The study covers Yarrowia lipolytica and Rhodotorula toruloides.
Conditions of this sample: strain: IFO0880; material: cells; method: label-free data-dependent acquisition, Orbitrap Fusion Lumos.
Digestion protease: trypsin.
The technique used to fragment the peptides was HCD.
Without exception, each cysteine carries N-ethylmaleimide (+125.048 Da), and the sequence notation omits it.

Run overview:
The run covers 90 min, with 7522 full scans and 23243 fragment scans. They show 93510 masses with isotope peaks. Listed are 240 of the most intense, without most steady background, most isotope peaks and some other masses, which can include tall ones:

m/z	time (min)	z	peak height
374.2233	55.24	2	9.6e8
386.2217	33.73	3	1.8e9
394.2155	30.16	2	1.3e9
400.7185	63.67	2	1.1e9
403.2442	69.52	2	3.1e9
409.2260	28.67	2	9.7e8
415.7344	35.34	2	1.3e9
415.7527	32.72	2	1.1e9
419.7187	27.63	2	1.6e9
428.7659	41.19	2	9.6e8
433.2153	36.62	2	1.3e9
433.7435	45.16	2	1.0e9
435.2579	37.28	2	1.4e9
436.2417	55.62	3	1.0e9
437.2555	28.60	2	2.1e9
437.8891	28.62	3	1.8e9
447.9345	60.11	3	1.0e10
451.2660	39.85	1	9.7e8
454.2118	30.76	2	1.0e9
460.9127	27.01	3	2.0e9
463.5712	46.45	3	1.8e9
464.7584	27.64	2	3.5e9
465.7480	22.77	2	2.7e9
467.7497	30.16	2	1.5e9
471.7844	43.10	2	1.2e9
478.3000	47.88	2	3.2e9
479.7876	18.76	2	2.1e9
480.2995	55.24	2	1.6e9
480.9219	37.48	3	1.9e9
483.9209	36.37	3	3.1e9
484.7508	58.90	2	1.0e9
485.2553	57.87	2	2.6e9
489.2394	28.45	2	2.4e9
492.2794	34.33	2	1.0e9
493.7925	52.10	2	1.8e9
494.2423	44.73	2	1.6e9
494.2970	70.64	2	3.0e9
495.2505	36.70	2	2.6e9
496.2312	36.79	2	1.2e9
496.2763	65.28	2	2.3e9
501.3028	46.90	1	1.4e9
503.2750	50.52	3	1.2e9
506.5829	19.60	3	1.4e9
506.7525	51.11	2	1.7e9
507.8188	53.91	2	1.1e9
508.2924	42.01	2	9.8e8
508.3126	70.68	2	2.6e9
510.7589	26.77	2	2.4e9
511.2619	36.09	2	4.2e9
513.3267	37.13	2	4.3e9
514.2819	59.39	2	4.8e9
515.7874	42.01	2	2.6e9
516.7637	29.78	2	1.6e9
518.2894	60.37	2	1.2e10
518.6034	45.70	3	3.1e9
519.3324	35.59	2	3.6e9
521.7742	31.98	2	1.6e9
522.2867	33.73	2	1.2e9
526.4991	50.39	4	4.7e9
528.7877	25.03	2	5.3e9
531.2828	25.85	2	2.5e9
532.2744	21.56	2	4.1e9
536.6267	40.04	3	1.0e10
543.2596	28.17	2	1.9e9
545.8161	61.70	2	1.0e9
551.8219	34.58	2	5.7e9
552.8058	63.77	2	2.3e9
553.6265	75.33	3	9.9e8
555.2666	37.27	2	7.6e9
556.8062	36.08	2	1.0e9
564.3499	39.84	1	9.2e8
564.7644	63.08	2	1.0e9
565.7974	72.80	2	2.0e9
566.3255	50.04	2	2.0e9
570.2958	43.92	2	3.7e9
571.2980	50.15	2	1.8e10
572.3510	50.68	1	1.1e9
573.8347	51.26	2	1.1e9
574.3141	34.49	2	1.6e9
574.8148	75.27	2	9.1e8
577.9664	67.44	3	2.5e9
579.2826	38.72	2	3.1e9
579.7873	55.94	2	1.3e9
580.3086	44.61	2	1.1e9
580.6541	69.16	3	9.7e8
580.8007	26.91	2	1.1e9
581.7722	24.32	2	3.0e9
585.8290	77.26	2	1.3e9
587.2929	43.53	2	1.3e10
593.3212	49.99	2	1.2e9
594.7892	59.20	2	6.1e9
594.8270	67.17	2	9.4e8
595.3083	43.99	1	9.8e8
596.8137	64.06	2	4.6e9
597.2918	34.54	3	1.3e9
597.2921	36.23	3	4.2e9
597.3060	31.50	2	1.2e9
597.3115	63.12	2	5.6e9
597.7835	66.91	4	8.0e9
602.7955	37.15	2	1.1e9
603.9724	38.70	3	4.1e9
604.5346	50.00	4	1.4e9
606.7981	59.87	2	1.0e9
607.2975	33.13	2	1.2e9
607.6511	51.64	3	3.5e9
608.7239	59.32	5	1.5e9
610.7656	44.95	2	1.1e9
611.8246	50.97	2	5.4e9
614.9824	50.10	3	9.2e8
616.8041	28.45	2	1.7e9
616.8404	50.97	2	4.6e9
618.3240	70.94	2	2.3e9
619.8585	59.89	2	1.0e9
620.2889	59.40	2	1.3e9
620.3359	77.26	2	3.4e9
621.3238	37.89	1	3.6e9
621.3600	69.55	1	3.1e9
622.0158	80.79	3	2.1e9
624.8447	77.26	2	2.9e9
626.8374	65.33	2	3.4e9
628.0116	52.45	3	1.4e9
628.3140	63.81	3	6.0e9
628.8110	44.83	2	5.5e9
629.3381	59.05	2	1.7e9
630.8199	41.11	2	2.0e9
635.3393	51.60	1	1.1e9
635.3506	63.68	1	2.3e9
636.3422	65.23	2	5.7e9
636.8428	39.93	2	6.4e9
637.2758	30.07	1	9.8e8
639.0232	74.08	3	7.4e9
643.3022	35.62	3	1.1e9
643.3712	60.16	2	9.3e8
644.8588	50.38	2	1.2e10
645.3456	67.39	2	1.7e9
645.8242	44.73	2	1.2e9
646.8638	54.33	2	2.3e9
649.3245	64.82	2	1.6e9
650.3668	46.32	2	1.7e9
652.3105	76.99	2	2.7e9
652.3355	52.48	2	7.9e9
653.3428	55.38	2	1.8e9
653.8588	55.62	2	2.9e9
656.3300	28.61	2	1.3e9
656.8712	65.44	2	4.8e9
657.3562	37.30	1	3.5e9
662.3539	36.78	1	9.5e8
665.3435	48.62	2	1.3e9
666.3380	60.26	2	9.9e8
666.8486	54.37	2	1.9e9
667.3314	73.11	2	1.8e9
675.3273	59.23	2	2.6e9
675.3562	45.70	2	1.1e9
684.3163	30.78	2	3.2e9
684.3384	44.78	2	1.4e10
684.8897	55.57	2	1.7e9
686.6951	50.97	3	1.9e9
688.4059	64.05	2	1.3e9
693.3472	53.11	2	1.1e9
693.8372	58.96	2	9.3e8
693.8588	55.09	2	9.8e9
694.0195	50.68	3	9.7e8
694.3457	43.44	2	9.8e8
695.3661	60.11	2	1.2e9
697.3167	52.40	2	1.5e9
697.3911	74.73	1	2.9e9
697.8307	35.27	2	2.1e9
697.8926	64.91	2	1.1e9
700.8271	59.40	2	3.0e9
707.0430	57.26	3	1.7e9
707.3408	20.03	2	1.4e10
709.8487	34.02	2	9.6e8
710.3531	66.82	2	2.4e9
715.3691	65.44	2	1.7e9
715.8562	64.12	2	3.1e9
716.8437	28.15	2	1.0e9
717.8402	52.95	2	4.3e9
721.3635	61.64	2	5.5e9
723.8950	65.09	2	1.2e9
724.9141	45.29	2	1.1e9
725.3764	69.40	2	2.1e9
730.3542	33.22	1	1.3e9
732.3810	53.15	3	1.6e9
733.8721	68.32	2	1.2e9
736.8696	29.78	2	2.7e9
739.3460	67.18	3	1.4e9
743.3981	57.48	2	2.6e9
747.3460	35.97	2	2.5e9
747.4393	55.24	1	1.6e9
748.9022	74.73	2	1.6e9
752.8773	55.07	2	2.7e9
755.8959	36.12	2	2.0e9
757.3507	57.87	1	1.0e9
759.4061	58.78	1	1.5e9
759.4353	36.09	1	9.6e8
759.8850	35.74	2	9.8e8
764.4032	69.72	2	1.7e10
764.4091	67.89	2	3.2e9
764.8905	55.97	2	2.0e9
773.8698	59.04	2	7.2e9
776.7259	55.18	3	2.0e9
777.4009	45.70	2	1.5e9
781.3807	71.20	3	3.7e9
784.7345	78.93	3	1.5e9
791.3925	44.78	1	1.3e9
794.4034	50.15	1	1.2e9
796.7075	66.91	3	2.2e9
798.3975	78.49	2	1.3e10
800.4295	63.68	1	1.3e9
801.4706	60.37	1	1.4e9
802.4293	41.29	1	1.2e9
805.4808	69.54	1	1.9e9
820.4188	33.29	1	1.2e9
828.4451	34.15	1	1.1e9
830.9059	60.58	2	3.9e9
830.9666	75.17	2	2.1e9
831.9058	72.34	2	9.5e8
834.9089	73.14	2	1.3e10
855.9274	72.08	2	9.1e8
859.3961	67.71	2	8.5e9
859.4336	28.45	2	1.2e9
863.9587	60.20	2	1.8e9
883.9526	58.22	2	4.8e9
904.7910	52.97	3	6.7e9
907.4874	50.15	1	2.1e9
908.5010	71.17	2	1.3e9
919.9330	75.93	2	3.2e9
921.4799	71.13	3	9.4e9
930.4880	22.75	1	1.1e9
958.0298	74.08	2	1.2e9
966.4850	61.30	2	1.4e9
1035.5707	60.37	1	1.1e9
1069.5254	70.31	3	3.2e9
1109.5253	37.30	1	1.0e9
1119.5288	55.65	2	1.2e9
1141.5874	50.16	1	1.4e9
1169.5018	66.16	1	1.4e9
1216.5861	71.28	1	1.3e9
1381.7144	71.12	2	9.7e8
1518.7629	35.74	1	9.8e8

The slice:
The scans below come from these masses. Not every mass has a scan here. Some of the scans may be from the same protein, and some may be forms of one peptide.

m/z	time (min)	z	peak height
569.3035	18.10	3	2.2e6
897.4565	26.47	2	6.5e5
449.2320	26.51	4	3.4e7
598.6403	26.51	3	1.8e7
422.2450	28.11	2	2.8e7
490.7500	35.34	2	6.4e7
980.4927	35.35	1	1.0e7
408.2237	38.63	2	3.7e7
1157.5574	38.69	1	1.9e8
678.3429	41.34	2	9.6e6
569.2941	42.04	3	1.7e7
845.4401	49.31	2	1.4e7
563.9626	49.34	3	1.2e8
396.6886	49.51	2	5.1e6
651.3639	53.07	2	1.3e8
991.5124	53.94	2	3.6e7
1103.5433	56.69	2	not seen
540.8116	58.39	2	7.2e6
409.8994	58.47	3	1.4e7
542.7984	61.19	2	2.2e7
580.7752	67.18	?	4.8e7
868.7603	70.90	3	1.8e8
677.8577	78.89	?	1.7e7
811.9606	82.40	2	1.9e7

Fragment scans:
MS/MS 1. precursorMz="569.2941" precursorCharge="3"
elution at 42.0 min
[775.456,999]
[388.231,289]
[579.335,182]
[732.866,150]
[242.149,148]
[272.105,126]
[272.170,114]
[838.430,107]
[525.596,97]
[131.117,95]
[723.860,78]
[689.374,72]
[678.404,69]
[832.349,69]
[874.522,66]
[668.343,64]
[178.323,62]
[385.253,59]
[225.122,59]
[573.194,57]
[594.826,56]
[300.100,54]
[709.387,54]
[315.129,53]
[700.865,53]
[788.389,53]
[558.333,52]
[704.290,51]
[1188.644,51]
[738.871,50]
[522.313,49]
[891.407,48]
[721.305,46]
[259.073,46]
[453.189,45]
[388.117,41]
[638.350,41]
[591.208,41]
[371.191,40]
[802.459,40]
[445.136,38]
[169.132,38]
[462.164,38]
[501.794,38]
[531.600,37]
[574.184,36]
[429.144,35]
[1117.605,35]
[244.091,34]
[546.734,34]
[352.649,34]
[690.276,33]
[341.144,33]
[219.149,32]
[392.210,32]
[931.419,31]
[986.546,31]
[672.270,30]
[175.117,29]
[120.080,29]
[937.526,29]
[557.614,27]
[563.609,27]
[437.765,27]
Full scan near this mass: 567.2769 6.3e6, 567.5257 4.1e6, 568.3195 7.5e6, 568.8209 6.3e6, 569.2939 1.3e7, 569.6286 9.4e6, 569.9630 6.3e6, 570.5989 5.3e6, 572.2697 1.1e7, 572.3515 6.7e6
Ranked matches:
  IQEM[+15.9949]ADQVPVGHIPR: near certain, 99%
Protein: DNA replication licensing factor MCM7 (FGENESH: predicted gene_7.214, A0A0K3CGA6)
Marked peaks: 175.12 -> y1, 225.12 -> b2-NH3, 242.15 -> b2, 244.09 -> DQ internal, 272.17 -> y2, 315.13 -> ADQ internal, 371.19 -> b3, 385.25 -> y3, 388.23 -> y7^2+, 437.77 -> y8^2+, 462.16 -> M[+15.9949]ADQ internal, 501.79 -> y9^2+, 522.31 -> y4, 531.60 -> y14^3+, 579.34 -> y5, 594.83 -> y11^2+, 668.34 -> y12^2+, 678.40 -> y6, 700.87 -> y13-CH4SO^2+, 704.29 -> b6, 723.86 -> y13-H2O^2+, 732.87 -> y13^2+, 775.46 -> y7, 832.35 -> b7, 874.52 -> y8, 931.42 -> b8, 1117.61 -> y10, 1188.64 -> y11
Probably co-isolated: TESHEHPSIMGIVNR [z=3] - 558.33 -> y5, 689.37 -> y6, 802.46 -> y7, 986.55 -> y9

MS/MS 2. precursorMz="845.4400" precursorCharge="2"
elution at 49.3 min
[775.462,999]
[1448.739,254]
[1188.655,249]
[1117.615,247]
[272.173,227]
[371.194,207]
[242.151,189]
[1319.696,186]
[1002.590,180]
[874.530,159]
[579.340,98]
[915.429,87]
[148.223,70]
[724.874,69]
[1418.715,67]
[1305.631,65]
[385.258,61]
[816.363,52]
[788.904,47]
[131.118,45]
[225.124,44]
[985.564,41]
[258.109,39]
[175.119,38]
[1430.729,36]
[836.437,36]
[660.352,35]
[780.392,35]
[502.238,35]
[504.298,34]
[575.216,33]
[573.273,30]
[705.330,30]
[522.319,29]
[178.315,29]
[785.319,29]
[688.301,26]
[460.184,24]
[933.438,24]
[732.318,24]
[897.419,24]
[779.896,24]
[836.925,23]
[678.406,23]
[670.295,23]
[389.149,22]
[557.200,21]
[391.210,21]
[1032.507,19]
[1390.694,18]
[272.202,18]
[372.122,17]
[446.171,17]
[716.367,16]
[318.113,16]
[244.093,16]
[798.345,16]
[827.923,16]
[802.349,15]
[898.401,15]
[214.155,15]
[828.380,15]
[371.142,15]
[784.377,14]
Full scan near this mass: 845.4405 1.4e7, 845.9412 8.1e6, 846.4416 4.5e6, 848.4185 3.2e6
Relative to scan 1, this peptide measures about 16.00 Da lighter. Recurring here: scan 1's y3, y4, y5, y6, y7, y8, y10 and y11. Shifted by that mass, divided by the ion's charge: that scan's b6 to 688.30, b7 to 816.36, b8 to 915.43, y12^2+ to 660.35, y13^2+ to 724.87.
Ranked matches:
  IQEMADQVPVGHIPR: near certain, 99%
Protein: DNA replication licensing factor MCM7 (FGENESH: predicted gene_7.214, A0A0K3CGA6)
Marked peaks: 175.12 -> y1, 214.16 -> a2, 225.12 -> b2-NH3, 242.15 -> b2, 244.09 -> DQ internal, 258.11 -> QE internal, 272.17 -> y2, 318.11 -> MAD internal, 371.14 -> QEM-H2O internal, 371.19 -> b3, 385.26 -> y3, 389.15 -> QEM internal, 391.21 -> PVGH internal, 446.17 -> MADQ internal, 502.24 -> b4, 504.30 -> PVGHI internal, 522.32 -> y4, 573.27 -> b5, 579.34 -> y5, 660.35 -> y12^2+, 670.30 -> b6-H2O, 678.41 -> y6, 688.30 -> b6, 724.87 -> y13^2+, 775.46 -> y7, 779.90 -> y14-H2O^2+, 780.39 -> y14-NH3^2+, 788.90 -> y14^2+, 798.35 -> b7-H2O, 816.36 -> b7, 836.44 -> p-H2O^2+, 836.93 -> p-NH3^2+, 874.53 -> y8, 897.42 -> b8-H2O, 898.40 -> b8-NH3, 915.43 -> b8, 985.56 -> y9-NH3, 1002.59 -> y9, 1117.62 -> y10, 1188.66 -> y11, 1305.63 -> b12, 1319.70 -> y12, 1418.72 -> b13, 1430.73 -> y13-H2O, 1448.74 -> y13

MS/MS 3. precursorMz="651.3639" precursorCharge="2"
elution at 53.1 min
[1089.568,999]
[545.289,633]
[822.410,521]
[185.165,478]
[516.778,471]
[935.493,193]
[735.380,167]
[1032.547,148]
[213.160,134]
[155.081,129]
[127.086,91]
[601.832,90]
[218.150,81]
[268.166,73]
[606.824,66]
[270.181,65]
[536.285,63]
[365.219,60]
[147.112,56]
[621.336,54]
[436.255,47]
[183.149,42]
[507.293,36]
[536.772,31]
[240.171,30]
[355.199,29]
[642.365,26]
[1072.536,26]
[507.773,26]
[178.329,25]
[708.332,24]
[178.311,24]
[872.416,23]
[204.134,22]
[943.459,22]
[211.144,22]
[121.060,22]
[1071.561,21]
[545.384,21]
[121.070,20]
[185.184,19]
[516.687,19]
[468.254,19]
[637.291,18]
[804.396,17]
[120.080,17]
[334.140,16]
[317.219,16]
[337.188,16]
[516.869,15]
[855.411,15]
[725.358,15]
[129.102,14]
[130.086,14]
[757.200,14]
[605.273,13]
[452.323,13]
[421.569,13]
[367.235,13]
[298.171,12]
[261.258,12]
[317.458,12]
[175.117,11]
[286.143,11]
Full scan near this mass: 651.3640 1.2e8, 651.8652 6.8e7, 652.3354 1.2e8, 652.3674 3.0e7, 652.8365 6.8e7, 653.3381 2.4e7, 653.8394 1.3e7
Ranked matches:
  VIGPLSNNAAFAK: near certain, 99%
Protein: BY PROTMAP: gi|472586600|gb|EMS24119.1| endothelin-converting enzyme, metalloendopeptidase [Rhodosporidium toruloides NP11] gi|647398005|emb|CDR41541.1| RHTO0S06e02828g1_1 [Rhodosporidium toruloides] (FGENESH: predicted gene_3.298, A0A0K3CFK0)
Marked peaks: 120.08 -> immonium F, 127.09 -> GP-CO internal, 129.10 -> y1-H2O, 130.09 -> y1-NH3, 147.11 -> y1, 155.08 -> GP internal, 183.15 -> PL-CO internal, 185.17 -> a2, 211.14 -> PL internal, 213.16 -> b2, 218.15 -> y2, 268.17 -> IGP internal, 270.18 -> b3, 355.20 -> GPLS internal, 365.22 -> y3, 367.24 -> b4, 436.26 -> y4, 468.25 -> y9^2+, 507.29 -> y5, 507.77 -> y10-H2O^2+, 516.78 -> y10^2+, 536.29 -> y11-H2O^2+, 536.77 -> y11-NH3^2+, 545.29 -> y11^2+, 601.83 -> y12^2+, 621.34 -> y6, 642.37 -> p-H2O^2+, 735.38 -> y7, 804.40 -> y8-H2O, 822.41 -> y8, 935.49 -> y9, 1032.55 -> y10, 1071.56 -> y11-H2O, 1072.54 -> y11-NH3, 1089.57 -> y11

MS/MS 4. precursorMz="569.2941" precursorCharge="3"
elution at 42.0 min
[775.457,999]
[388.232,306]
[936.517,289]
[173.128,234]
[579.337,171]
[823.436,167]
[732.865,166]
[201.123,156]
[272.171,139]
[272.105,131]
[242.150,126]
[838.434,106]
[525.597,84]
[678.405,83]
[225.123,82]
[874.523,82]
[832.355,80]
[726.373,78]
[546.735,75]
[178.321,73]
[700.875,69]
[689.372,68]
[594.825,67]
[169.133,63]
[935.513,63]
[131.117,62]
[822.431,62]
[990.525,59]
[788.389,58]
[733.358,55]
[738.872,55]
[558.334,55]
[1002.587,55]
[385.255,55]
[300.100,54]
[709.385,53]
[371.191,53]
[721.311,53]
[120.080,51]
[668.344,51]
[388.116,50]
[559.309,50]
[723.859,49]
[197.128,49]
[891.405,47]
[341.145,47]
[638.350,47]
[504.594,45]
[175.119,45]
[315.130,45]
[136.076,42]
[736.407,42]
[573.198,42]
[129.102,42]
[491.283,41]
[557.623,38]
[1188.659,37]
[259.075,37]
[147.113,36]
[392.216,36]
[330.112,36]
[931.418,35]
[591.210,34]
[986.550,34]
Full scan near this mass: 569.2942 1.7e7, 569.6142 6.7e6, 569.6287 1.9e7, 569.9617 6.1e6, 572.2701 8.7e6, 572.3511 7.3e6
The same precursor as scan 1 and at about the same time. Shared peaks include that scan's y5, y6, y7, y7^2+, y8, y11^2+, y12^2+ and y13^2+.
Ranked matches:
  IQEM[+15.9949]ADQVPVGHIPR: near certain, 99%
Protein: DNA replication licensing factor MCM7 (FGENESH: predicted gene_7.214, A0A0K3CGA6)
Marked peaks: 169.13 -> VP-CO internal, 175.12 -> y1, 197.13 -> VP internal, 225.12 -> b2-NH3, 242.15 -> b2, 272.17 -> y2, 315.13 -> ADQ internal, 371.19 -> b3, 385.26 -> y3, 388.23 -> y7^2+, 559.31 -> y10^2+, 579.34 -> y5, 594.83 -> y11^2+, 668.34 -> y12^2+, 678.41 -> y6, 723.86 -> y13-H2O^2+, 732.87 -> y13^2+, 775.46 -> y7, 788.39 -> y14-NH3^2+, 832.36 -> b7, 874.52 -> y8, 931.42 -> b8, 1002.59 -> y9

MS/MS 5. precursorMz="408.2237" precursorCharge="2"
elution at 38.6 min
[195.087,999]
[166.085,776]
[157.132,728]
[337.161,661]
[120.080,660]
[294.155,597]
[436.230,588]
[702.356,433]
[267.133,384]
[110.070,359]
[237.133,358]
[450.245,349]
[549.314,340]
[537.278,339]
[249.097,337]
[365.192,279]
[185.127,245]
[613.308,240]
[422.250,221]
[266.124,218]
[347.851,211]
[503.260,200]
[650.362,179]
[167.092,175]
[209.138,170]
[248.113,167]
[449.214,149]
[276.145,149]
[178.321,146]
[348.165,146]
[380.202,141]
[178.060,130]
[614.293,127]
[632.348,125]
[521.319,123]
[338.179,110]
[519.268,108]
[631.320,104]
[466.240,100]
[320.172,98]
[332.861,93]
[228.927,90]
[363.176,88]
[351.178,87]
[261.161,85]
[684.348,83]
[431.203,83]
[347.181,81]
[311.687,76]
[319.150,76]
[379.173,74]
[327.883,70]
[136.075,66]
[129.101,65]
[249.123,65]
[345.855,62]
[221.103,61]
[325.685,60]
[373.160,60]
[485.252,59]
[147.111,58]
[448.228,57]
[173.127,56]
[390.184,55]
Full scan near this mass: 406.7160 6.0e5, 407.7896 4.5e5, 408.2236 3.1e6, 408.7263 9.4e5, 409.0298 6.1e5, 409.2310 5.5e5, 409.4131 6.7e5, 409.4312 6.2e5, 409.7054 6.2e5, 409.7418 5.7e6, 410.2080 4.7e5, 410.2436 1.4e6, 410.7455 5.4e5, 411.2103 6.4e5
Ranked matches:
  LAQHVTF: near certain, 99%
Protein: DNA replication licensing factor MCM7 (FGENESH: predicted gene_7.214, A0A0K3CGA6)
Marked peaks: 110.07 -> immonium H, 120.08 -> immonium F, 157.13 -> a2, 166.09 -> y1, 185.13 -> b2, 209.14 -> HV-CO internal, 237.13 -> HV internal, 249.12 -> y2-H2O, 266.12 -> QH internal, 267.13 -> y2, 320.17 -> HVT-H2O internal, 325.69 -> b6^2+, 337.16 -> AQH internal, 338.18 -> HVT internal, 365.19 -> QHV internal, 422.25 -> a4, 436.23 -> AQHV internal, 450.25 -> b4, 466.24 -> QHVT internal, 485.25 -> y4-H2O, 503.26 -> y4, 521.32 -> a5, 549.31 -> b5, 613.31 -> y5-H2O, 614.29 -> y5-NH3, 631.32 -> y5, 632.35 -> b6-H2O, 650.36 -> b6, 684.35 -> y6-H2O, 702.36 -> y6

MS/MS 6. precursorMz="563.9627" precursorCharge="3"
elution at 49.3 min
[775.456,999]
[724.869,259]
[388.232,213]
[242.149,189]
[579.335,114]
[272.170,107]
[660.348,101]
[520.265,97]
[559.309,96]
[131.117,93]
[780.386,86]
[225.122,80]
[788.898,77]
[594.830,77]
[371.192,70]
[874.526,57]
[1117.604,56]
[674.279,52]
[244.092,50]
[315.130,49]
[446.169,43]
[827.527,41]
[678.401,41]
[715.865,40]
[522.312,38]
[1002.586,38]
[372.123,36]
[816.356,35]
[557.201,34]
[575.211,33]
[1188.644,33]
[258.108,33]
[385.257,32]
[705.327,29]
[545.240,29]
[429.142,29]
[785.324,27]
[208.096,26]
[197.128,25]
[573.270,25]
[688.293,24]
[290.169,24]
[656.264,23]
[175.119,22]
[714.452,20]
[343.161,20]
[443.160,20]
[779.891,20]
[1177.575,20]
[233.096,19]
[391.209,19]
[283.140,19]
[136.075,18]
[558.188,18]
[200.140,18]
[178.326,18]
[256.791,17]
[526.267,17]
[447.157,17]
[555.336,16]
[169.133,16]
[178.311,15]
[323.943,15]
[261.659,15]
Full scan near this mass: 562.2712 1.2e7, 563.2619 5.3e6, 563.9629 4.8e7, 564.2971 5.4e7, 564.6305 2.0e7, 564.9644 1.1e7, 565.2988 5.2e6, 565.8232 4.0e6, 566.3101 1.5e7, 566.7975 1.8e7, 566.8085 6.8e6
Same neutral mass as scan 2, at another charge and at about the same time. The peaks in common include scan 2's y7, y8, y9, y10, y11, y12^2+, y13^2+ and y14^2+.
Ranked matches:
  IQEMADQVPVGHIPR: near certain, 99%
Protein: DNA replication licensing factor MCM7 (FGENESH: predicted gene_7.214, A0A0K3CGA6)
Marked peaks: 169.13 -> VP-CO internal, 175.12 -> y1, 197.13 -> VP internal, 225.12 -> b2-NH3, 242.15 -> b2, 244.09 -> DQ internal, 258.11 -> QE internal, 261.66 -> y4^2+, 272.17 -> y2, 290.17 -> y5^2+, 315.13 -> ADQ internal, 343.16 -> DQV internal, 371.19 -> b3, 385.26 -> y3, 388.23 -> y7^2+, 391.21 -> PVGH internal, 446.17 -> MADQ internal, 447.16 -> EMAD internal, 522.31 -> y4, 526.27 -> y14^3+, 559.31 -> y10^2+, 573.27 -> b5, 579.34 -> y5, 594.83 -> y11^2+, 660.35 -> y12^2+, 678.40 -> y6, 688.29 -> b6, 715.87 -> y13-H2O^2+, 724.87 -> y13^2+, 775.46 -> y7, 779.89 -> y14-H2O^2+, 780.39 -> y14-NH3^2+, 788.90 -> y14^2+, 816.36 -> b7, 874.53 -> y8, 1002.59 -> y9, 1117.60 -> y10, 1188.64 -> y11

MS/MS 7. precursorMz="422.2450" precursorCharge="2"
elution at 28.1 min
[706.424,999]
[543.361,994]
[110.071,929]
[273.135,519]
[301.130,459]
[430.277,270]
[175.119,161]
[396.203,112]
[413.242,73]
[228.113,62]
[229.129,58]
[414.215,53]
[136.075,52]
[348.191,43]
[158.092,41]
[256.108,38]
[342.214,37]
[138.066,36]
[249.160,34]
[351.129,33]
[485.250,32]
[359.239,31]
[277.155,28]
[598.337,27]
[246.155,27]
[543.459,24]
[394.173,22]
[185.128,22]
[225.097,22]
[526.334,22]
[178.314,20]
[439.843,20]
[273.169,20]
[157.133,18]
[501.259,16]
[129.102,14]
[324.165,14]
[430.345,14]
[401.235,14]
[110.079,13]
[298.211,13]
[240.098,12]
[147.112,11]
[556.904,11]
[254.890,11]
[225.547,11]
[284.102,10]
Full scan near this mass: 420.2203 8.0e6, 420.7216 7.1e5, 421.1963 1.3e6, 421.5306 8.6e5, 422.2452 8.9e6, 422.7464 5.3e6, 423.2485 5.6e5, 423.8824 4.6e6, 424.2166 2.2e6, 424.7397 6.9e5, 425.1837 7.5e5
Ranked matches:
  HYIALAR: near certain, 99%
Protein: DNA replication licensing factor MCM7 (FGENESH: predicted gene_7.214, A0A0K3CGA6)
Marked peaks: 110.07 -> immonium H, 136.08 -> immonium Y, 157.13 -> IA-CO internal, 158.09 -> y1-NH3, 175.12 -> y1, 185.13 -> IA internal, 229.13 -> y2-NH3, 246.16 -> y2, 249.16 -> YI-CO internal, 273.14 -> a2, 277.16 -> YI internal, 298.21 -> IAL internal, 301.13 -> b2, 342.21 -> y3-NH3, 348.19 -> YIA internal, 359.24 -> y3, 396.20 -> b3-H2O, 413.24 -> p-H2O^2+, 414.22 -> b3, 430.28 -> y4, 485.25 -> b4, 526.33 -> y5-NH3, 543.36 -> y5, 598.34 -> b5, 706.42 -> y6

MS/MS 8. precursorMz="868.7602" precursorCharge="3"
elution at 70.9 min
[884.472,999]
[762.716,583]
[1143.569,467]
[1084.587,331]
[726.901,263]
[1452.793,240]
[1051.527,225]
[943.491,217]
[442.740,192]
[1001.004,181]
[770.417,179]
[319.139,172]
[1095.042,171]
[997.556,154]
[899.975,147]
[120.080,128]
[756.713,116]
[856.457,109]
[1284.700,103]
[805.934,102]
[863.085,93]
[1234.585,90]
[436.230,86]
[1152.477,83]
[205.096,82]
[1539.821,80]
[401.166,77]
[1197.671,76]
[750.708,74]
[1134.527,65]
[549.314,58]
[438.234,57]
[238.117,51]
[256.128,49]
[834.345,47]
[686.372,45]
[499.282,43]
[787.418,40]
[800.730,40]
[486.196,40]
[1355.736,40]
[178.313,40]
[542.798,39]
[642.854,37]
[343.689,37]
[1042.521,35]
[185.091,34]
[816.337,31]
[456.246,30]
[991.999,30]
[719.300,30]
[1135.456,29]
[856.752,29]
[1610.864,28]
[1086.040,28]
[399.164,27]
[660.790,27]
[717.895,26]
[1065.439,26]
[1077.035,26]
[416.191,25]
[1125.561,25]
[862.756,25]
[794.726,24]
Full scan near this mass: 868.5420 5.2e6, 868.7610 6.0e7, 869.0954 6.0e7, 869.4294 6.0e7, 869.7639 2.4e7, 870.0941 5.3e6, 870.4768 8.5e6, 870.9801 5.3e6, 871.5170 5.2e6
Ranked matches:
  FGNPSTDSSTASPASLSLPTHLGGFR: near certain, 99%
Protein: Phosphoglucomutase 1 (AAT19DRAFT_13711, A0A2T0ACE9)
Marked peaks: 120.08 -> immonium F, 185.09 -> PS internal, 205.10 -> b2, 238.12 -> ASP-H2O internal, 256.13 -> ASP internal, 319.14 -> b3, 343.69 -> y6^2+, 399.16 -> b4-NH3, 401.17 -> PSTD internal, 416.19 -> b4, 436.23 -> y4, 442.74 -> y8^2+, 456.25 -> PASLS internal, 486.20 -> b5-NH3, 499.28 -> y9^2+, 542.80 -> y10^2+, 549.31 -> y5, 642.85 -> y12^2+, 686.37 -> y6, 717.90 -> y14-H2O^2+, 719.30 -> b7, 726.90 -> y14^2+, 762.72 -> y23^3+, 770.42 -> y15^2+, 787.42 -> y7, 800.73 -> y24^3+, 805.93 -> y16^2+, 856.46 -> y17^2+, 862.76 -> p-H2O^3+, 863.09 -> p-NH3^3+, 884.47 -> y8, 899.98 -> y18^2+, 943.49 -> y19^2+, 992.00 -> y20-H2O^2+, 997.56 -> y9, 1001.00 -> y20^2+, 1042.52 -> y21-H2O^2+, 1051.53 -> y21^2+, 1065.44 -> b11, 1084.59 -> y10, 1086.04 -> y22-H2O^2+, 1095.04 -> y22^2+, 1135.46 -> b12-NH3, 1143.57 -> y23^2+, 1152.48 -> b12, 1197.67 -> y11, 1284.70 -> y12, 1355.74 -> y13, 1452.79 -> y14, 1539.82 -> y15, 1610.86 -> y16

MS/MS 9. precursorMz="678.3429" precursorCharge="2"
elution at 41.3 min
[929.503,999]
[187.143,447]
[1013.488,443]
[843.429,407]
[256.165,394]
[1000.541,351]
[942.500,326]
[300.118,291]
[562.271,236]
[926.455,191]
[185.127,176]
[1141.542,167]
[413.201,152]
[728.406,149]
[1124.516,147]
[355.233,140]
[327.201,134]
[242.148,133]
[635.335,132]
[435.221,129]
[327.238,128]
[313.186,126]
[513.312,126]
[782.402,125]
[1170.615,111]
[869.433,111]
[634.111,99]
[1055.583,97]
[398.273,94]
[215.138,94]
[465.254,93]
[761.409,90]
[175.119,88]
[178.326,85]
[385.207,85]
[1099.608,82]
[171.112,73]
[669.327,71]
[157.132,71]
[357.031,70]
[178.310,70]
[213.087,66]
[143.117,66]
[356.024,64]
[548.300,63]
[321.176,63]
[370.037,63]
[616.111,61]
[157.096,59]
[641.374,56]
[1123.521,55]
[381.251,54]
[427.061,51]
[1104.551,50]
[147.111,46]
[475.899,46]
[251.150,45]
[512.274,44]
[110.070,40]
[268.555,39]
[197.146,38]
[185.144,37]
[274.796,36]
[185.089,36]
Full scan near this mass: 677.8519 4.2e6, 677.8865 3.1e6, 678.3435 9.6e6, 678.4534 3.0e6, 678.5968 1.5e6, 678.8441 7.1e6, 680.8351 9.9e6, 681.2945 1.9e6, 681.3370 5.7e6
Ranked matches:
  TLQSGSFSINSSK: near certain, 99%
Protein: Calcium-activated chloride channel-domain containing protein (FGENESH: predicted gene_16.51, A0A0K3CNF5)
Marked peaks: 147.11 -> y1, 187.14 -> a2, 215.14 -> b2, 321.18 -> y3, 413.20 -> b4-NH3, 435.22 -> y4, 548.30 -> y5, 562.27 -> y11-H2O^2+, 635.34 -> y6, 782.40 -> y7, 869.43 -> y8, 926.46 -> y9, 1013.49 -> y10, 1124.52 -> y11-NH3, 1141.54 -> y11
Probably co-isolated: SPDLVDSQPAAVR [z=2] - 175.12 -> y1, 185.09 -> b2, 300.12 -> b3, 513.31 -> y5, 641.37 -> y6, 728.41 -> y7, 843.43 -> y8, 942.50 -> y9, 1055.58 -> y10, 1170.62 -> y11

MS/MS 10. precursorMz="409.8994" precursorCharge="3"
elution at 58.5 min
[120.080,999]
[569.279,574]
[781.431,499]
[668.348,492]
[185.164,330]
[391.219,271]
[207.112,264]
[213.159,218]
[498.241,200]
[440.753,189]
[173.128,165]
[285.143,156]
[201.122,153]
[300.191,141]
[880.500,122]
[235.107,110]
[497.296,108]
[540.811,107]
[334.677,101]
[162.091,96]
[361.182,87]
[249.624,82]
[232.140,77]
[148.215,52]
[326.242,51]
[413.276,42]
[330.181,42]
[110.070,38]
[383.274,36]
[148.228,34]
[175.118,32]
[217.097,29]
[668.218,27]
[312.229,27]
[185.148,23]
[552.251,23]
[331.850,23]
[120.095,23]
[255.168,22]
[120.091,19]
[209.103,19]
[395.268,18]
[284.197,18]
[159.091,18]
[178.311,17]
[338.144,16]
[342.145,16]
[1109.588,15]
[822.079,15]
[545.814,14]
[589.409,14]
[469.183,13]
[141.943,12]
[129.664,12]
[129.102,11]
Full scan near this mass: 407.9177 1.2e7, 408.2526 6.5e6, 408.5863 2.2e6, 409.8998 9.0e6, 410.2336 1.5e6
Ranked matches:
  FSLVLVAHEGR: near certain, 99%
Protein: RHTO0S01e09186g1_1 (RHTO0S_01e09186g, A0A061AMD7)
Marked peaks: 110.07 -> immonium H, 120.08 -> immonium F, 173.13 -> SL-CO internal, 175.12 -> y1, 185.16 -> LV-CO internal, 201.12 -> SL internal, 207.11 -> a2, 209.10 -> AH internal, 213.16 -> LV internal, 217.10 -> b2-H2O, 232.14 -> y2, 235.11 -> b2, 249.62 -> y4^2+, 284.20 -> LVA internal, 285.14 -> y5^2+, 300.19 -> SLV internal, 312.23 -> VLV internal, 326.24 -> LVL internal, 330.18 -> b3-H2O, 334.68 -> y6^2+, 338.14 -> AHE internal, 361.18 -> y3, 391.22 -> y7^2+, 413.28 -> SLVL internal, 440.75 -> y8^2+, 497.30 -> y9^2+, 498.24 -> y4, 540.81 -> y10^2+, 552.25 -> y5-NH3, 569.28 -> y5, 668.35 -> y6, 781.43 -> y7, 880.50 -> y8

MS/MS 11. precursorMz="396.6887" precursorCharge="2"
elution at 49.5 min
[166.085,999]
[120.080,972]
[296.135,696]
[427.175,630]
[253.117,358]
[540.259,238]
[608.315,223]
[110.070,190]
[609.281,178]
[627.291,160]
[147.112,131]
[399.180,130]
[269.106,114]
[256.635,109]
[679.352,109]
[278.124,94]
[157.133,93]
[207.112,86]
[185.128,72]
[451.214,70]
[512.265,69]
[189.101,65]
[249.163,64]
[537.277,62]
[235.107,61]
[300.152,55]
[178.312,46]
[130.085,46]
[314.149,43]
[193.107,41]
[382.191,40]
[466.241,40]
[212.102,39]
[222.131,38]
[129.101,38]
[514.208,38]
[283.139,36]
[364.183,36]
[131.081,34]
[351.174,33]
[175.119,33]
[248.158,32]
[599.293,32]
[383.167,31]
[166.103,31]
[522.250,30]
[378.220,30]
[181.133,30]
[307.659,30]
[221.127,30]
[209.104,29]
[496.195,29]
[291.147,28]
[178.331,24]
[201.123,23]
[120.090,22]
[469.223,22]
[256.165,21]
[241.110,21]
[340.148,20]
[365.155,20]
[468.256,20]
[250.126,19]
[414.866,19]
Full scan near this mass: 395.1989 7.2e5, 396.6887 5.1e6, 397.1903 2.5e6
Ranked matches:
  SAHMISF: very likely, 85%
Protein: Phosphoglucomutase 1 (AAT19DRAFT_13711, A0A2T0ACE9)
Marked peaks: 110.07 -> immonium H, 120.08 -> immonium F, 131.08 -> a2, 166.09 -> y1, 201.12 -> IS internal, 209.10 -> AH internal, 235.11 -> y2-H2O, 241.11 -> HM-CO internal, 253.12 -> y2, 269.11 -> HM internal, 278.12 -> b3-H2O, 296.14 -> b3, 314.15 -> b6^2+, 382.19 -> HMI internal, 399.18 -> a4, 427.18 -> b4, 469.22 -> HMIS internal, 512.27 -> a5, 522.25 -> b5-H2O, 540.26 -> b5, 599.29 -> a6, 609.28 -> b6-H2O, 627.29 -> b6

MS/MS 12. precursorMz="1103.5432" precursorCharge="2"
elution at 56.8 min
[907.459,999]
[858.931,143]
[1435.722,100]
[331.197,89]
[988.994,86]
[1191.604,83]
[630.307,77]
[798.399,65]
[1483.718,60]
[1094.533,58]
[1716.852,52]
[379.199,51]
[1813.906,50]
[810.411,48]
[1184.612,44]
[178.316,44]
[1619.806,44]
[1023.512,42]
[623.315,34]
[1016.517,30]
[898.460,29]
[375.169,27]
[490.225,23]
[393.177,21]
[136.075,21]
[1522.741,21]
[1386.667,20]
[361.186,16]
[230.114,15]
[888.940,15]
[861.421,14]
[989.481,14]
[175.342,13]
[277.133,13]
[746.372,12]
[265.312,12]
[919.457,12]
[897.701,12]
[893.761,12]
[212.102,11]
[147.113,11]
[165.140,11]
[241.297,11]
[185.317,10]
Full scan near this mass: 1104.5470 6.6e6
Ranked matches:
  QTYPPPSPFPAPQPAPSDPSK: near certain, 99%
Protein: Casein kinase II subunit beta (AAT19DRAFT_9920, A0A2T0A1E3)
Marked peaks: 136.08 -> immonium Y, 147.11 -> y1, 212.10 -> b2-H2O, 230.11 -> b2, 331.20 -> y3, 375.17 -> b3-H2O, 379.20 -> PPPS internal, 393.18 -> b3, 490.23 -> b4, 623.32 -> PPPSPF internal, 630.31 -> y6, 798.40 -> y8, 810.41 -> y16^2+, 858.93 -> y17^2+, 898.46 -> y18-H2O^2+, 907.46 -> y18^2+, 988.99 -> y19^2+, 1023.51 -> y10, 1094.53 -> y11, 1191.60 -> y12, 1435.72 -> y14, 1522.74 -> y15, 1619.81 -> y16, 1716.85 -> y17, 1813.91 -> y18

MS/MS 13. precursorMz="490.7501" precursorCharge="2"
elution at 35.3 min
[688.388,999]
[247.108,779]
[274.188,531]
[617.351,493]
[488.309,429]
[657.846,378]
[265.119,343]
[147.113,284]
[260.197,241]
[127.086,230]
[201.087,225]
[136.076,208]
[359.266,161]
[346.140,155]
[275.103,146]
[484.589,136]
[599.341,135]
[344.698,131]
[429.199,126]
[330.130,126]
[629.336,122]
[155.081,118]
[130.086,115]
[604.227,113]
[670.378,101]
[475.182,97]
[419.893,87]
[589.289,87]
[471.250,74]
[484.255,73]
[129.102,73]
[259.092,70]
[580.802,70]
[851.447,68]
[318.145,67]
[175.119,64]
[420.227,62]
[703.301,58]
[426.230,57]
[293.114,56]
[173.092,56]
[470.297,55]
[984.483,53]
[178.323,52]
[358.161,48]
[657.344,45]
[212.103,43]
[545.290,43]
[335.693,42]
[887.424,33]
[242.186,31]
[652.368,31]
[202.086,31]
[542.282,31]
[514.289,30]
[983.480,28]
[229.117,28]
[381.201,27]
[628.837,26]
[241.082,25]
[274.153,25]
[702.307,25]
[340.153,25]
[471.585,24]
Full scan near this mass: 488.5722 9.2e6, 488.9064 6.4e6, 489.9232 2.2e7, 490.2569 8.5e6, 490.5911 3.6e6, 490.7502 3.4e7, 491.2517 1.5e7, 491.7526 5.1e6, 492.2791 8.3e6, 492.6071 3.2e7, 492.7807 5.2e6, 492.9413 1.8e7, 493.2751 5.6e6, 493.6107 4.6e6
Ranked matches:
  EYAEEVIK: near certain, 99%
Protein: BY PROTMAP: gi|472586600|gb|EMS24119.1| endothelin-converting enzyme, metalloendopeptidase [Rhodosporidium toruloides NP11] gi|647398005|emb|CDR41541.1| RHTO0S06e02828g1_1 [Rhodosporidium toruloides] (FGENESH: predicted gene_3.298, A0A0K3CFK0)
Marked peaks: 129.10 -> y1-H2O, 130.09 -> y1-NH3, 136.08 -> immonium Y, 147.11 -> y1, 173.09 -> AE-CO internal, 201.09 -> AE internal, 229.12 -> EV internal, 241.08 -> EE-H2O internal, 242.19 -> y2-H2O, 259.09 -> EE internal, 260.20 -> y2, 265.12 -> a2, 275.10 -> b2-H2O, 293.11 -> b2, 330.13 -> AEE internal, 335.69 -> y6-H2O^2+, 340.15 -> EEV-H2O internal, 344.70 -> y6^2+, 346.14 -> b3-H2O, 358.16 -> EEV internal, 359.27 -> y3, 426.23 -> y7^2+, 429.20 -> AEEV internal, 470.30 -> y4-H2O, 475.18 -> b4-H2O, 488.31 -> y4, 599.34 -> y5-H2O, 604.23 -> b5-H2O, 617.35 -> y5, 670.38 -> y6-H2O, 688.39 -> y6, 703.30 -> b6-H2O, 851.45 -> y7

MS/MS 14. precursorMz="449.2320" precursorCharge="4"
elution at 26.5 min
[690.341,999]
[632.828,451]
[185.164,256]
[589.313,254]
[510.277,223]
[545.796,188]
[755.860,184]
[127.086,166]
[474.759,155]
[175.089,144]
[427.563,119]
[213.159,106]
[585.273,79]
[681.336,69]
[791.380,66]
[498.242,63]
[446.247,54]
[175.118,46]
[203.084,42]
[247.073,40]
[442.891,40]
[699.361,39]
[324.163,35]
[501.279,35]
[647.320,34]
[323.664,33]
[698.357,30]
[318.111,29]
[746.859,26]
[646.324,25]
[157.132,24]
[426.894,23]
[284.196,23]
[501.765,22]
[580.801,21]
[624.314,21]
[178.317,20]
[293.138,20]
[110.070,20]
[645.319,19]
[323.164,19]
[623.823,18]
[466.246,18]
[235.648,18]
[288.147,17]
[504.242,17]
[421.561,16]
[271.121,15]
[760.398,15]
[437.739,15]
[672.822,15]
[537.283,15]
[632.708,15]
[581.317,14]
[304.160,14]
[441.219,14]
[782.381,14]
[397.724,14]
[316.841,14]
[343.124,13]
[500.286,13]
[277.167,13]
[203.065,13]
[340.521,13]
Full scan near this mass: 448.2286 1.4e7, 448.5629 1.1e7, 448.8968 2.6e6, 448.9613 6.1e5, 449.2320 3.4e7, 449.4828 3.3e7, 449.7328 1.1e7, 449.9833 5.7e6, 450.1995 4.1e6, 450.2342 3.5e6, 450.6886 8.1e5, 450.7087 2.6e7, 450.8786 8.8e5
Ranked matches:
  VLAMDSSAAGPHRPTQR: near certain, 99%
Protein: Aurora kinase (FGENESH: predicted gene_11.127, A0A0K3CMU6)
Marked peaks: 110.07 -> immonium H, 175.09 -> AM-CO internal, 175.12 -> y1, 185.16 -> a2, 203.07 -> DS internal, 203.08 -> AM internal, 213.16 -> b2, 247.07 -> MD internal, 284.20 -> b3, 316.84 -> y8^3+, 318.11 -> AMD internal, 340.52 -> y9^3+, 397.72 -> y6^2+, 437.74 -> y7-NH3^2+, 446.25 -> y7^2+, 466.25 -> y8-NH3^2+, 474.76 -> y8^2+, 501.28 -> y4, 501.77 -> y9-NH3^2+, 504.24 -> y14^3+, 510.28 -> y9^2+, 537.28 -> y10-NH3^2+, 545.80 -> y10^2+, 580.80 -> y11-NH3^2+, 589.31 -> y11^2+, 623.82 -> y12-H2O^2+, 624.31 -> y12-NH3^2+, 632.83 -> y12^2+, 647.32 -> b13^2+, 681.34 -> y13-H2O^2+, 690.34 -> y13^2+, 746.86 -> y14-H2O^2+, 755.86 -> y14^2+, 782.38 -> y15-H2O^2+, 791.38 -> y15^2+
Probably co-isolated: MRPLM[+15.9949]LSGHER [z=3] - 288.15 -> b2, 304.16 -> y2, 441.22 -> y3, 498.24 -> y4, 585.27 -> y5, 645.32 -> b5, 698.36 -> y6

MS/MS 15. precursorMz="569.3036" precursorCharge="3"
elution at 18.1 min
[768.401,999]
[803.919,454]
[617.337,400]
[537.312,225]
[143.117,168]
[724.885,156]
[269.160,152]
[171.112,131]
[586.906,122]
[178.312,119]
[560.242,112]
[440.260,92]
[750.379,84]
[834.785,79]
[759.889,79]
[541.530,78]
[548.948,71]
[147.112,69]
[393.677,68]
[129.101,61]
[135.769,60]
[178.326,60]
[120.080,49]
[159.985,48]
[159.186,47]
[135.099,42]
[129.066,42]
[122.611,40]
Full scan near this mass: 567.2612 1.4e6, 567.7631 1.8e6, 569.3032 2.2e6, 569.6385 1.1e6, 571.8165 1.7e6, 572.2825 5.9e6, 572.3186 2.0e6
Ranked matches:
  VASSQPRPASSTPPPAR: very likely, 90%
Protein: RNase III domain-containing protein (AAT19DRAFT_12885, A0A2T0ACZ2)
Marked peaks: 143.12 -> a2, 171.11 -> b2, 269.16 -> y5^2+, 440.26 -> y4, 537.31 -> y5, 617.34 -> y12^2+, 724.89 -> y14^2+, 759.89 -> y15-NH3^2+, 768.40 -> y15^2+, 803.92 -> y16^2+

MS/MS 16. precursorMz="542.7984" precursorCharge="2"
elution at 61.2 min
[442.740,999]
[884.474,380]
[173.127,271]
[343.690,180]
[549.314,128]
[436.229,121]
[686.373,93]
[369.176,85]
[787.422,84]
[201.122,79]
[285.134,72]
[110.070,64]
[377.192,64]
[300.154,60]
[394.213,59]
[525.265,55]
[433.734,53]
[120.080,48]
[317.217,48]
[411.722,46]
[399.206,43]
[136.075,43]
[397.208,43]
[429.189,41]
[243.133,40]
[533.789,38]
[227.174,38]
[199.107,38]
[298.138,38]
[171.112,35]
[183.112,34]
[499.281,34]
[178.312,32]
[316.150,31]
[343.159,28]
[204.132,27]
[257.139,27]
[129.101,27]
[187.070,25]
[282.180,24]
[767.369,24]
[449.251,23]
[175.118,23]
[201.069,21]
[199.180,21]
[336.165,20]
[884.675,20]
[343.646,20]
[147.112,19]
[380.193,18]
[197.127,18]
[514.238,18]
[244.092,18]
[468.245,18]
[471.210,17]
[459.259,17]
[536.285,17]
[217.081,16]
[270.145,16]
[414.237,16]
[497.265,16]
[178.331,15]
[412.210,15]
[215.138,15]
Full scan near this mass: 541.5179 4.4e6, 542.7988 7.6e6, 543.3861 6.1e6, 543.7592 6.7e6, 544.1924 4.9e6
Relative to scan 8, the neutral mass is about 1519.68 Da lighter. The peaks in common include that scan's y4, y5, y6, y6^2+, y7, y8, y8^2+ and y9^2+.
Ranked matches:
  SLPTHLGGFR: near certain, 99%
Protein: Phosphoglucomutase 1 (AAT19DRAFT_13711, A0A2T0ACE9)
Marked peaks: 110.07 -> immonium H, 120.08 -> immonium F, 171.11 -> LG internal, 173.13 -> a2, 175.12 -> y1, 183.11 -> b2-H2O, 199.11 -> PT internal, 201.12 -> b2, 336.17 -> PTH internal, 343.69 -> y6^2+, 394.21 -> y7^2+, 433.73 -> y8-H2O^2+, 436.23 -> y4, 442.74 -> y8^2+, 449.25 -> LPTH internal, 499.28 -> y9^2+, 533.79 -> p-H2O^2+, 536.29 -> b5, 549.31 -> y5, 686.37 -> y6, 787.42 -> y7, 884.47 -> y8

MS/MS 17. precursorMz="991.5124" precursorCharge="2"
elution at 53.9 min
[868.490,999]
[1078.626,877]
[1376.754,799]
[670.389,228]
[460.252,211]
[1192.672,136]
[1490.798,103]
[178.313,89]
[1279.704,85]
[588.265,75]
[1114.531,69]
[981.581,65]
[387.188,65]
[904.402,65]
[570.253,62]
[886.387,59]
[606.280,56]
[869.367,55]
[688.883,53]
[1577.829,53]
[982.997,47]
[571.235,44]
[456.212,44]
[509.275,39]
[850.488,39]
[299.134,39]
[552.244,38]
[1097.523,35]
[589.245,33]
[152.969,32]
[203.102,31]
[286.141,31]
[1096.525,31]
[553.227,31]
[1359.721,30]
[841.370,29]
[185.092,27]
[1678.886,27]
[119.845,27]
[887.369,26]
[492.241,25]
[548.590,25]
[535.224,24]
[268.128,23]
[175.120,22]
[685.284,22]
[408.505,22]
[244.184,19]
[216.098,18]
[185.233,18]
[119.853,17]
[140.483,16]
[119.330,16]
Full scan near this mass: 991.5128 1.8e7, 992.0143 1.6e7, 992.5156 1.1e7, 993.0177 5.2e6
Ranked matches:
  TTTTSNPSNPIPTPLPSTR: near certain, 99%
Protein: Uncharacterized protein (AAT19DRAFT_11297, A0A2S9ZXQ7)
Marked peaks: 175.12 -> y1, 185.09 -> b2-H2O, 203.10 -> b2, 286.14 -> b3-H2O, 299.13 -> SNP internal, 387.19 -> b4-H2O, 460.25 -> y4, 509.28 -> PSNPI internal, 588.27 -> b6-H2O, 589.25 -> b6-NH3, 606.28 -> b6, 670.39 -> y6, 688.88 -> y13^2+, 850.49 -> y8-H2O, 868.49 -> y8, 886.39 -> b9-H2O, 887.37 -> b9-NH3, 904.40 -> b9, 981.58 -> y9, 983.00 -> p-NH3^2+, 1078.63 -> y10, 1096.53 -> b11-H2O, 1097.52 -> b11-NH3, 1114.53 -> b11, 1192.67 -> y11, 1279.70 -> y12, 1359.72 -> y13-NH3, 1376.75 -> y13, 1490.80 -> y14, 1577.83 -> y15, 1678.89 -> y16

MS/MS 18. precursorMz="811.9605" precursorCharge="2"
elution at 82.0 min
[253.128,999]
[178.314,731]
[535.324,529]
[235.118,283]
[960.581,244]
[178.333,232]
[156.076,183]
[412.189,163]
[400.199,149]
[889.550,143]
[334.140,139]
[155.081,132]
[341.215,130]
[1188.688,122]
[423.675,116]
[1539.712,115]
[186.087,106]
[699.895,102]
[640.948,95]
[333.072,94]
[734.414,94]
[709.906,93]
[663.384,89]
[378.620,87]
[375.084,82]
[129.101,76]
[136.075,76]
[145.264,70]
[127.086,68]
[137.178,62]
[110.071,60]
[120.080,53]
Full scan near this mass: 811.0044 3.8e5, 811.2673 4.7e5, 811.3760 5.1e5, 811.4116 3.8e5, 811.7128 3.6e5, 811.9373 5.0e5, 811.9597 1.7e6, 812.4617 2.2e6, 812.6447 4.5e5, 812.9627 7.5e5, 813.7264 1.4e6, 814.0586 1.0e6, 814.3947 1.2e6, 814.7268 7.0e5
Ranked matches:
  AYSLDLALLQPPPPK: very likely, 90%
Protein: RNase III domain-containing protein (AAT19DRAFT_12885, A0A2T0ACZ2)
Marked peaks: 129.10 -> y1-H2O, 136.08 -> immonium Y, 341.22 -> y3, 535.32 -> y5, 663.38 -> y6, 889.55 -> y8, 960.58 -> y9, 1188.69 -> y11

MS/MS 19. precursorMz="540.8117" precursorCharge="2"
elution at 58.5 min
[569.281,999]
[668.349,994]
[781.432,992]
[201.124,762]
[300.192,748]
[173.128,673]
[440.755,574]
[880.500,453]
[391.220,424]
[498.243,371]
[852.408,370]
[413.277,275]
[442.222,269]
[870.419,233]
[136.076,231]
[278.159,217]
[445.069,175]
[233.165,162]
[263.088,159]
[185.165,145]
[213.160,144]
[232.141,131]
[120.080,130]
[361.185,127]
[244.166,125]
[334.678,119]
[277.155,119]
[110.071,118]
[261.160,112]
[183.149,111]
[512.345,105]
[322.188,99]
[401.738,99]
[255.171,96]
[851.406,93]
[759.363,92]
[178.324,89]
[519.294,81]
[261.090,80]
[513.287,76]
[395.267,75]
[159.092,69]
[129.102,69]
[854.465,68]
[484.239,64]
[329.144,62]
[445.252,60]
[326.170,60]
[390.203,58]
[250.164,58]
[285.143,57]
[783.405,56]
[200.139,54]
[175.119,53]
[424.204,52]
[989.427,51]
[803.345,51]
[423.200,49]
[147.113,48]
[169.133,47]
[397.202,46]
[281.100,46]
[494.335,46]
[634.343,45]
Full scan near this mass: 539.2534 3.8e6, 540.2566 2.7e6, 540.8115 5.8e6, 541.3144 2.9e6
Relative to scan 10, the neutral mass is about 147.07 Da lighter. Recurring here: that scan's y5, y5^2+, y6, y6^2+, y7, y7^2+, y8 and y8^2+.
Ranked matches:
  SLVLVAHEGR: near certain, 99%
Protein: RHTO0S01e09186g1_1 (RHTO0S_01e09186g, A0A061AMD7)
Marked peaks: 110.07 -> immonium H, 173.13 -> a2, 175.12 -> y1, 185.17 -> LV-CO internal, 201.12 -> b2, 213.16 -> LV internal, 232.14 -> y2, 285.14 -> y5^2+, 300.19 -> b3, 334.68 -> y6^2+, 361.19 -> y3, 391.22 -> y7^2+, 395.27 -> b4-H2O, 413.28 -> b4, 440.76 -> y8^2+, 494.34 -> b5-H2O, 498.24 -> y4, 512.35 -> b5, 569.28 -> y5, 668.35 -> y6, 781.43 -> y7, 880.50 -> y8

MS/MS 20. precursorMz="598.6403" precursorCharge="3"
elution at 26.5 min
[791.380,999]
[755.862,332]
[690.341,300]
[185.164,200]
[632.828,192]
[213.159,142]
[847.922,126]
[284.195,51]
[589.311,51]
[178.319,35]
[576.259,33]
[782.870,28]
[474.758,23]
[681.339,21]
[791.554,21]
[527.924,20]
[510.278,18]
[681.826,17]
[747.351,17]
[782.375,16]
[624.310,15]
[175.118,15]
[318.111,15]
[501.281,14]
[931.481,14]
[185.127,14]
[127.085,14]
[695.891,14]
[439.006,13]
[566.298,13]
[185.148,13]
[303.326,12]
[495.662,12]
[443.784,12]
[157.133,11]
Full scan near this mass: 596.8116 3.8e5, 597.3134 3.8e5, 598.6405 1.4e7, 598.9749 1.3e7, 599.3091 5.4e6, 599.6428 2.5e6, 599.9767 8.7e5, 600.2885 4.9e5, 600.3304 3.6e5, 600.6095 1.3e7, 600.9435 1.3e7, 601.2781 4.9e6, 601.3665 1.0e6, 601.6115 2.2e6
Same neutral mass as scan 14, in a different charge state and at about the same time. Shared peaks include scan 14's y4, y8^2+, y9^2+, y11^2+, y12^2+, y13^2+, y14^2+ and y15^2+.
Ranked matches:
  VLAMDSSAAGPHRPTQR: near certain, 99%
Protein: Aurora kinase (FGENESH: predicted gene_11.127, A0A0K3CMU6)
Marked peaks: 157.13 -> LA-CO internal, 175.12 -> y1, 185.13 -> LA internal, 185.16 -> a2, 213.16 -> b2, 284.20 -> b3, 318.11 -> AMD internal, 474.76 -> y8^2+, 501.28 -> y4, 510.28 -> y9^2+, 527.92 -> y15^3+, 589.31 -> y11^2+, 624.31 -> y12-NH3^2+, 632.83 -> y12^2+, 681.34 -> y13-H2O^2+, 681.83 -> y13-NH3^2+, 690.34 -> y13^2+, 747.35 -> y14-NH3^2+, 755.86 -> y14^2+, 782.38 -> y15-H2O^2+, 782.87 -> y15-NH3^2+, 791.38 -> y15^2+, 847.92 -> y16^2+, 931.48 -> y8-NH3

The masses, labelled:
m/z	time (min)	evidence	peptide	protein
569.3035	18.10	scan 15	VASSQPRPASSTPPPAR	RNase III domain-containing protein (A0A2T0ACZ2)
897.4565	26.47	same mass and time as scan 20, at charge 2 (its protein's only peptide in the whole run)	VLAMDSSAAGPHRPTQR	Aurora kinase (A0A0K3CMU6) (rests on one peptide)
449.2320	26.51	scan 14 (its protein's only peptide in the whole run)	VLAMDSSAAGPHRPTQR	Aurora kinase (A0A0K3CMU6) (rests on one peptide)
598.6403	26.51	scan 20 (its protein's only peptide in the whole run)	VLAMDSSAAGPHRPTQR	Aurora kinase (A0A0K3CMU6) (rests on one peptide)
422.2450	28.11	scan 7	HYIALAR	DNA replication licensing factor MCM7 (A0A0K3CGA6)
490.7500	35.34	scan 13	EYAEEVIK	BY PROTMAP: gi|472586600|gb|EMS24119.1| endothelin-converting enzyme, metalloendopeptidase [Rhodosporidium toruloides NP11] gi|647398005|emb|CDR41541.1| RHTO0S06e02828g1_1 [Rhodosporidium toruloides] (A0A0K3CFK0)
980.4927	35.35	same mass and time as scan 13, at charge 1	EYAEEVIK	BY PROTMAP: gi|472586600|gb|EMS24119.1| endothelin-converting enzyme, metalloendopeptidase [Rhodosporidium toruloides NP11] gi|647398005|emb|CDR41541.1| RHTO0S06e02828g1_1 [Rhodosporidium toruloides] (A0A0K3CFK0)
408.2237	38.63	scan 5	LAQHVTF	DNA replication licensing factor MCM7 (A0A0K3CGA6)
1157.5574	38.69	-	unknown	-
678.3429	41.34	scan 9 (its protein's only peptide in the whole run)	TLQSGSFSINSSK	Calcium-activated chloride channel-domain containing protein (A0A0K3CNF5) (rests on one peptide)
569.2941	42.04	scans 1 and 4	IQEM[+15.9949]ADQVPVGHIPR	DNA replication licensing factor MCM7 (A0A0K3CGA6)
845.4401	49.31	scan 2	IQEMADQVPVGHIPR	DNA replication licensing factor MCM7 (A0A0K3CGA6)
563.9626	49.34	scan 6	IQEMADQVPVGHIPR	DNA replication licensing factor MCM7 (A0A0K3CGA6)
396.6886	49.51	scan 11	SAHMISF	Phosphoglucomutase 1 (A0A2T0ACE9)
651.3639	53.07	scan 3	VIGPLSNNAAFAK	BY PROTMAP: gi|472586600|gb|EMS24119.1| endothelin-converting enzyme, metalloendopeptidase [Rhodosporidium toruloides NP11] gi|647398005|emb|CDR41541.1| RHTO0S06e02828g1_1 [Rhodosporidium toruloides] (A0A0K3CFK0)
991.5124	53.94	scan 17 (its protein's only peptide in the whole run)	TTTTSNPSNPIPTPLPSTR	Uncharacterized protein (A0A2S9ZXQ7) (rests on one peptide)
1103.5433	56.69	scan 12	QTYPPPSPFPAPQPAPSDPSK	Casein kinase II subunit beta (A0A2T0A1E3)
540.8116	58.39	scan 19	SLVLVAHEGR	RHTO0S01e09186g1_1 (A0A061AMD7)
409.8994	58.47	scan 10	FSLVLVAHEGR	RHTO0S01e09186g1_1 (A0A061AMD7)
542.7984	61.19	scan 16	SLPTHLGGFR	Phosphoglucomutase 1 (A0A2T0ACE9)
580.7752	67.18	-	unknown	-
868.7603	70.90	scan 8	FGNPSTDSSTASPASLSLPTHLGGFR	Phosphoglucomutase 1 (A0A2T0ACE9)
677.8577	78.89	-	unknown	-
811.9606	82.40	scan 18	AYSLDLALLQPPPPK	RNase III domain-containing protein (A0A2T0ACZ2)

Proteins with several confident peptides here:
- Scans 1, 2, 4, 5, 6 and 7: 3 peptides of DNA replication licensing factor MCM7 (FGENESH: predicted gene_7.214, A0A0K3CGA6). These scans cover residues 267-281, 564-570 and 592-598 of its 773 residues.
- Scans 3 and 13: 2 peptides of BY PROTMAP: gi|472586600|gb|EMS24119.1| endothelin-converting enzyme, metalloendopeptidase [Rhodosporidium toruloides NP11] gi|647398005|emb|CDR41541.1| RHTO0S06e02828g1_1 [Rhodosporidium toruloides] (FGENESH: predicted gene_3.298, A0A0K3CFK0). These scans cover residues 555-562 and 846-858 of its 879 residues.
- Scans 8, 11 and 16: 3 peptides of Phosphoglucomutase 1 (AAT19DRAFT_13711, A0A2T0ACE9). These scans cover residues 503-528 and 556-562 of its 629 residues.
- Scans 10 and 19: 2 peptides of RHTO0S01e09186g1_1 (RHTO0S_01e09186g, A0A061AMD7). These scans cover residues 291-301 of its 782 residues.
- Scans 15 and 18: 2 peptides of RNase III domain-containing protein (AAT19DRAFT_12885, A0A2T0ACZ2). These scans cover residues 126-140 and 310-326 of its 360 residues.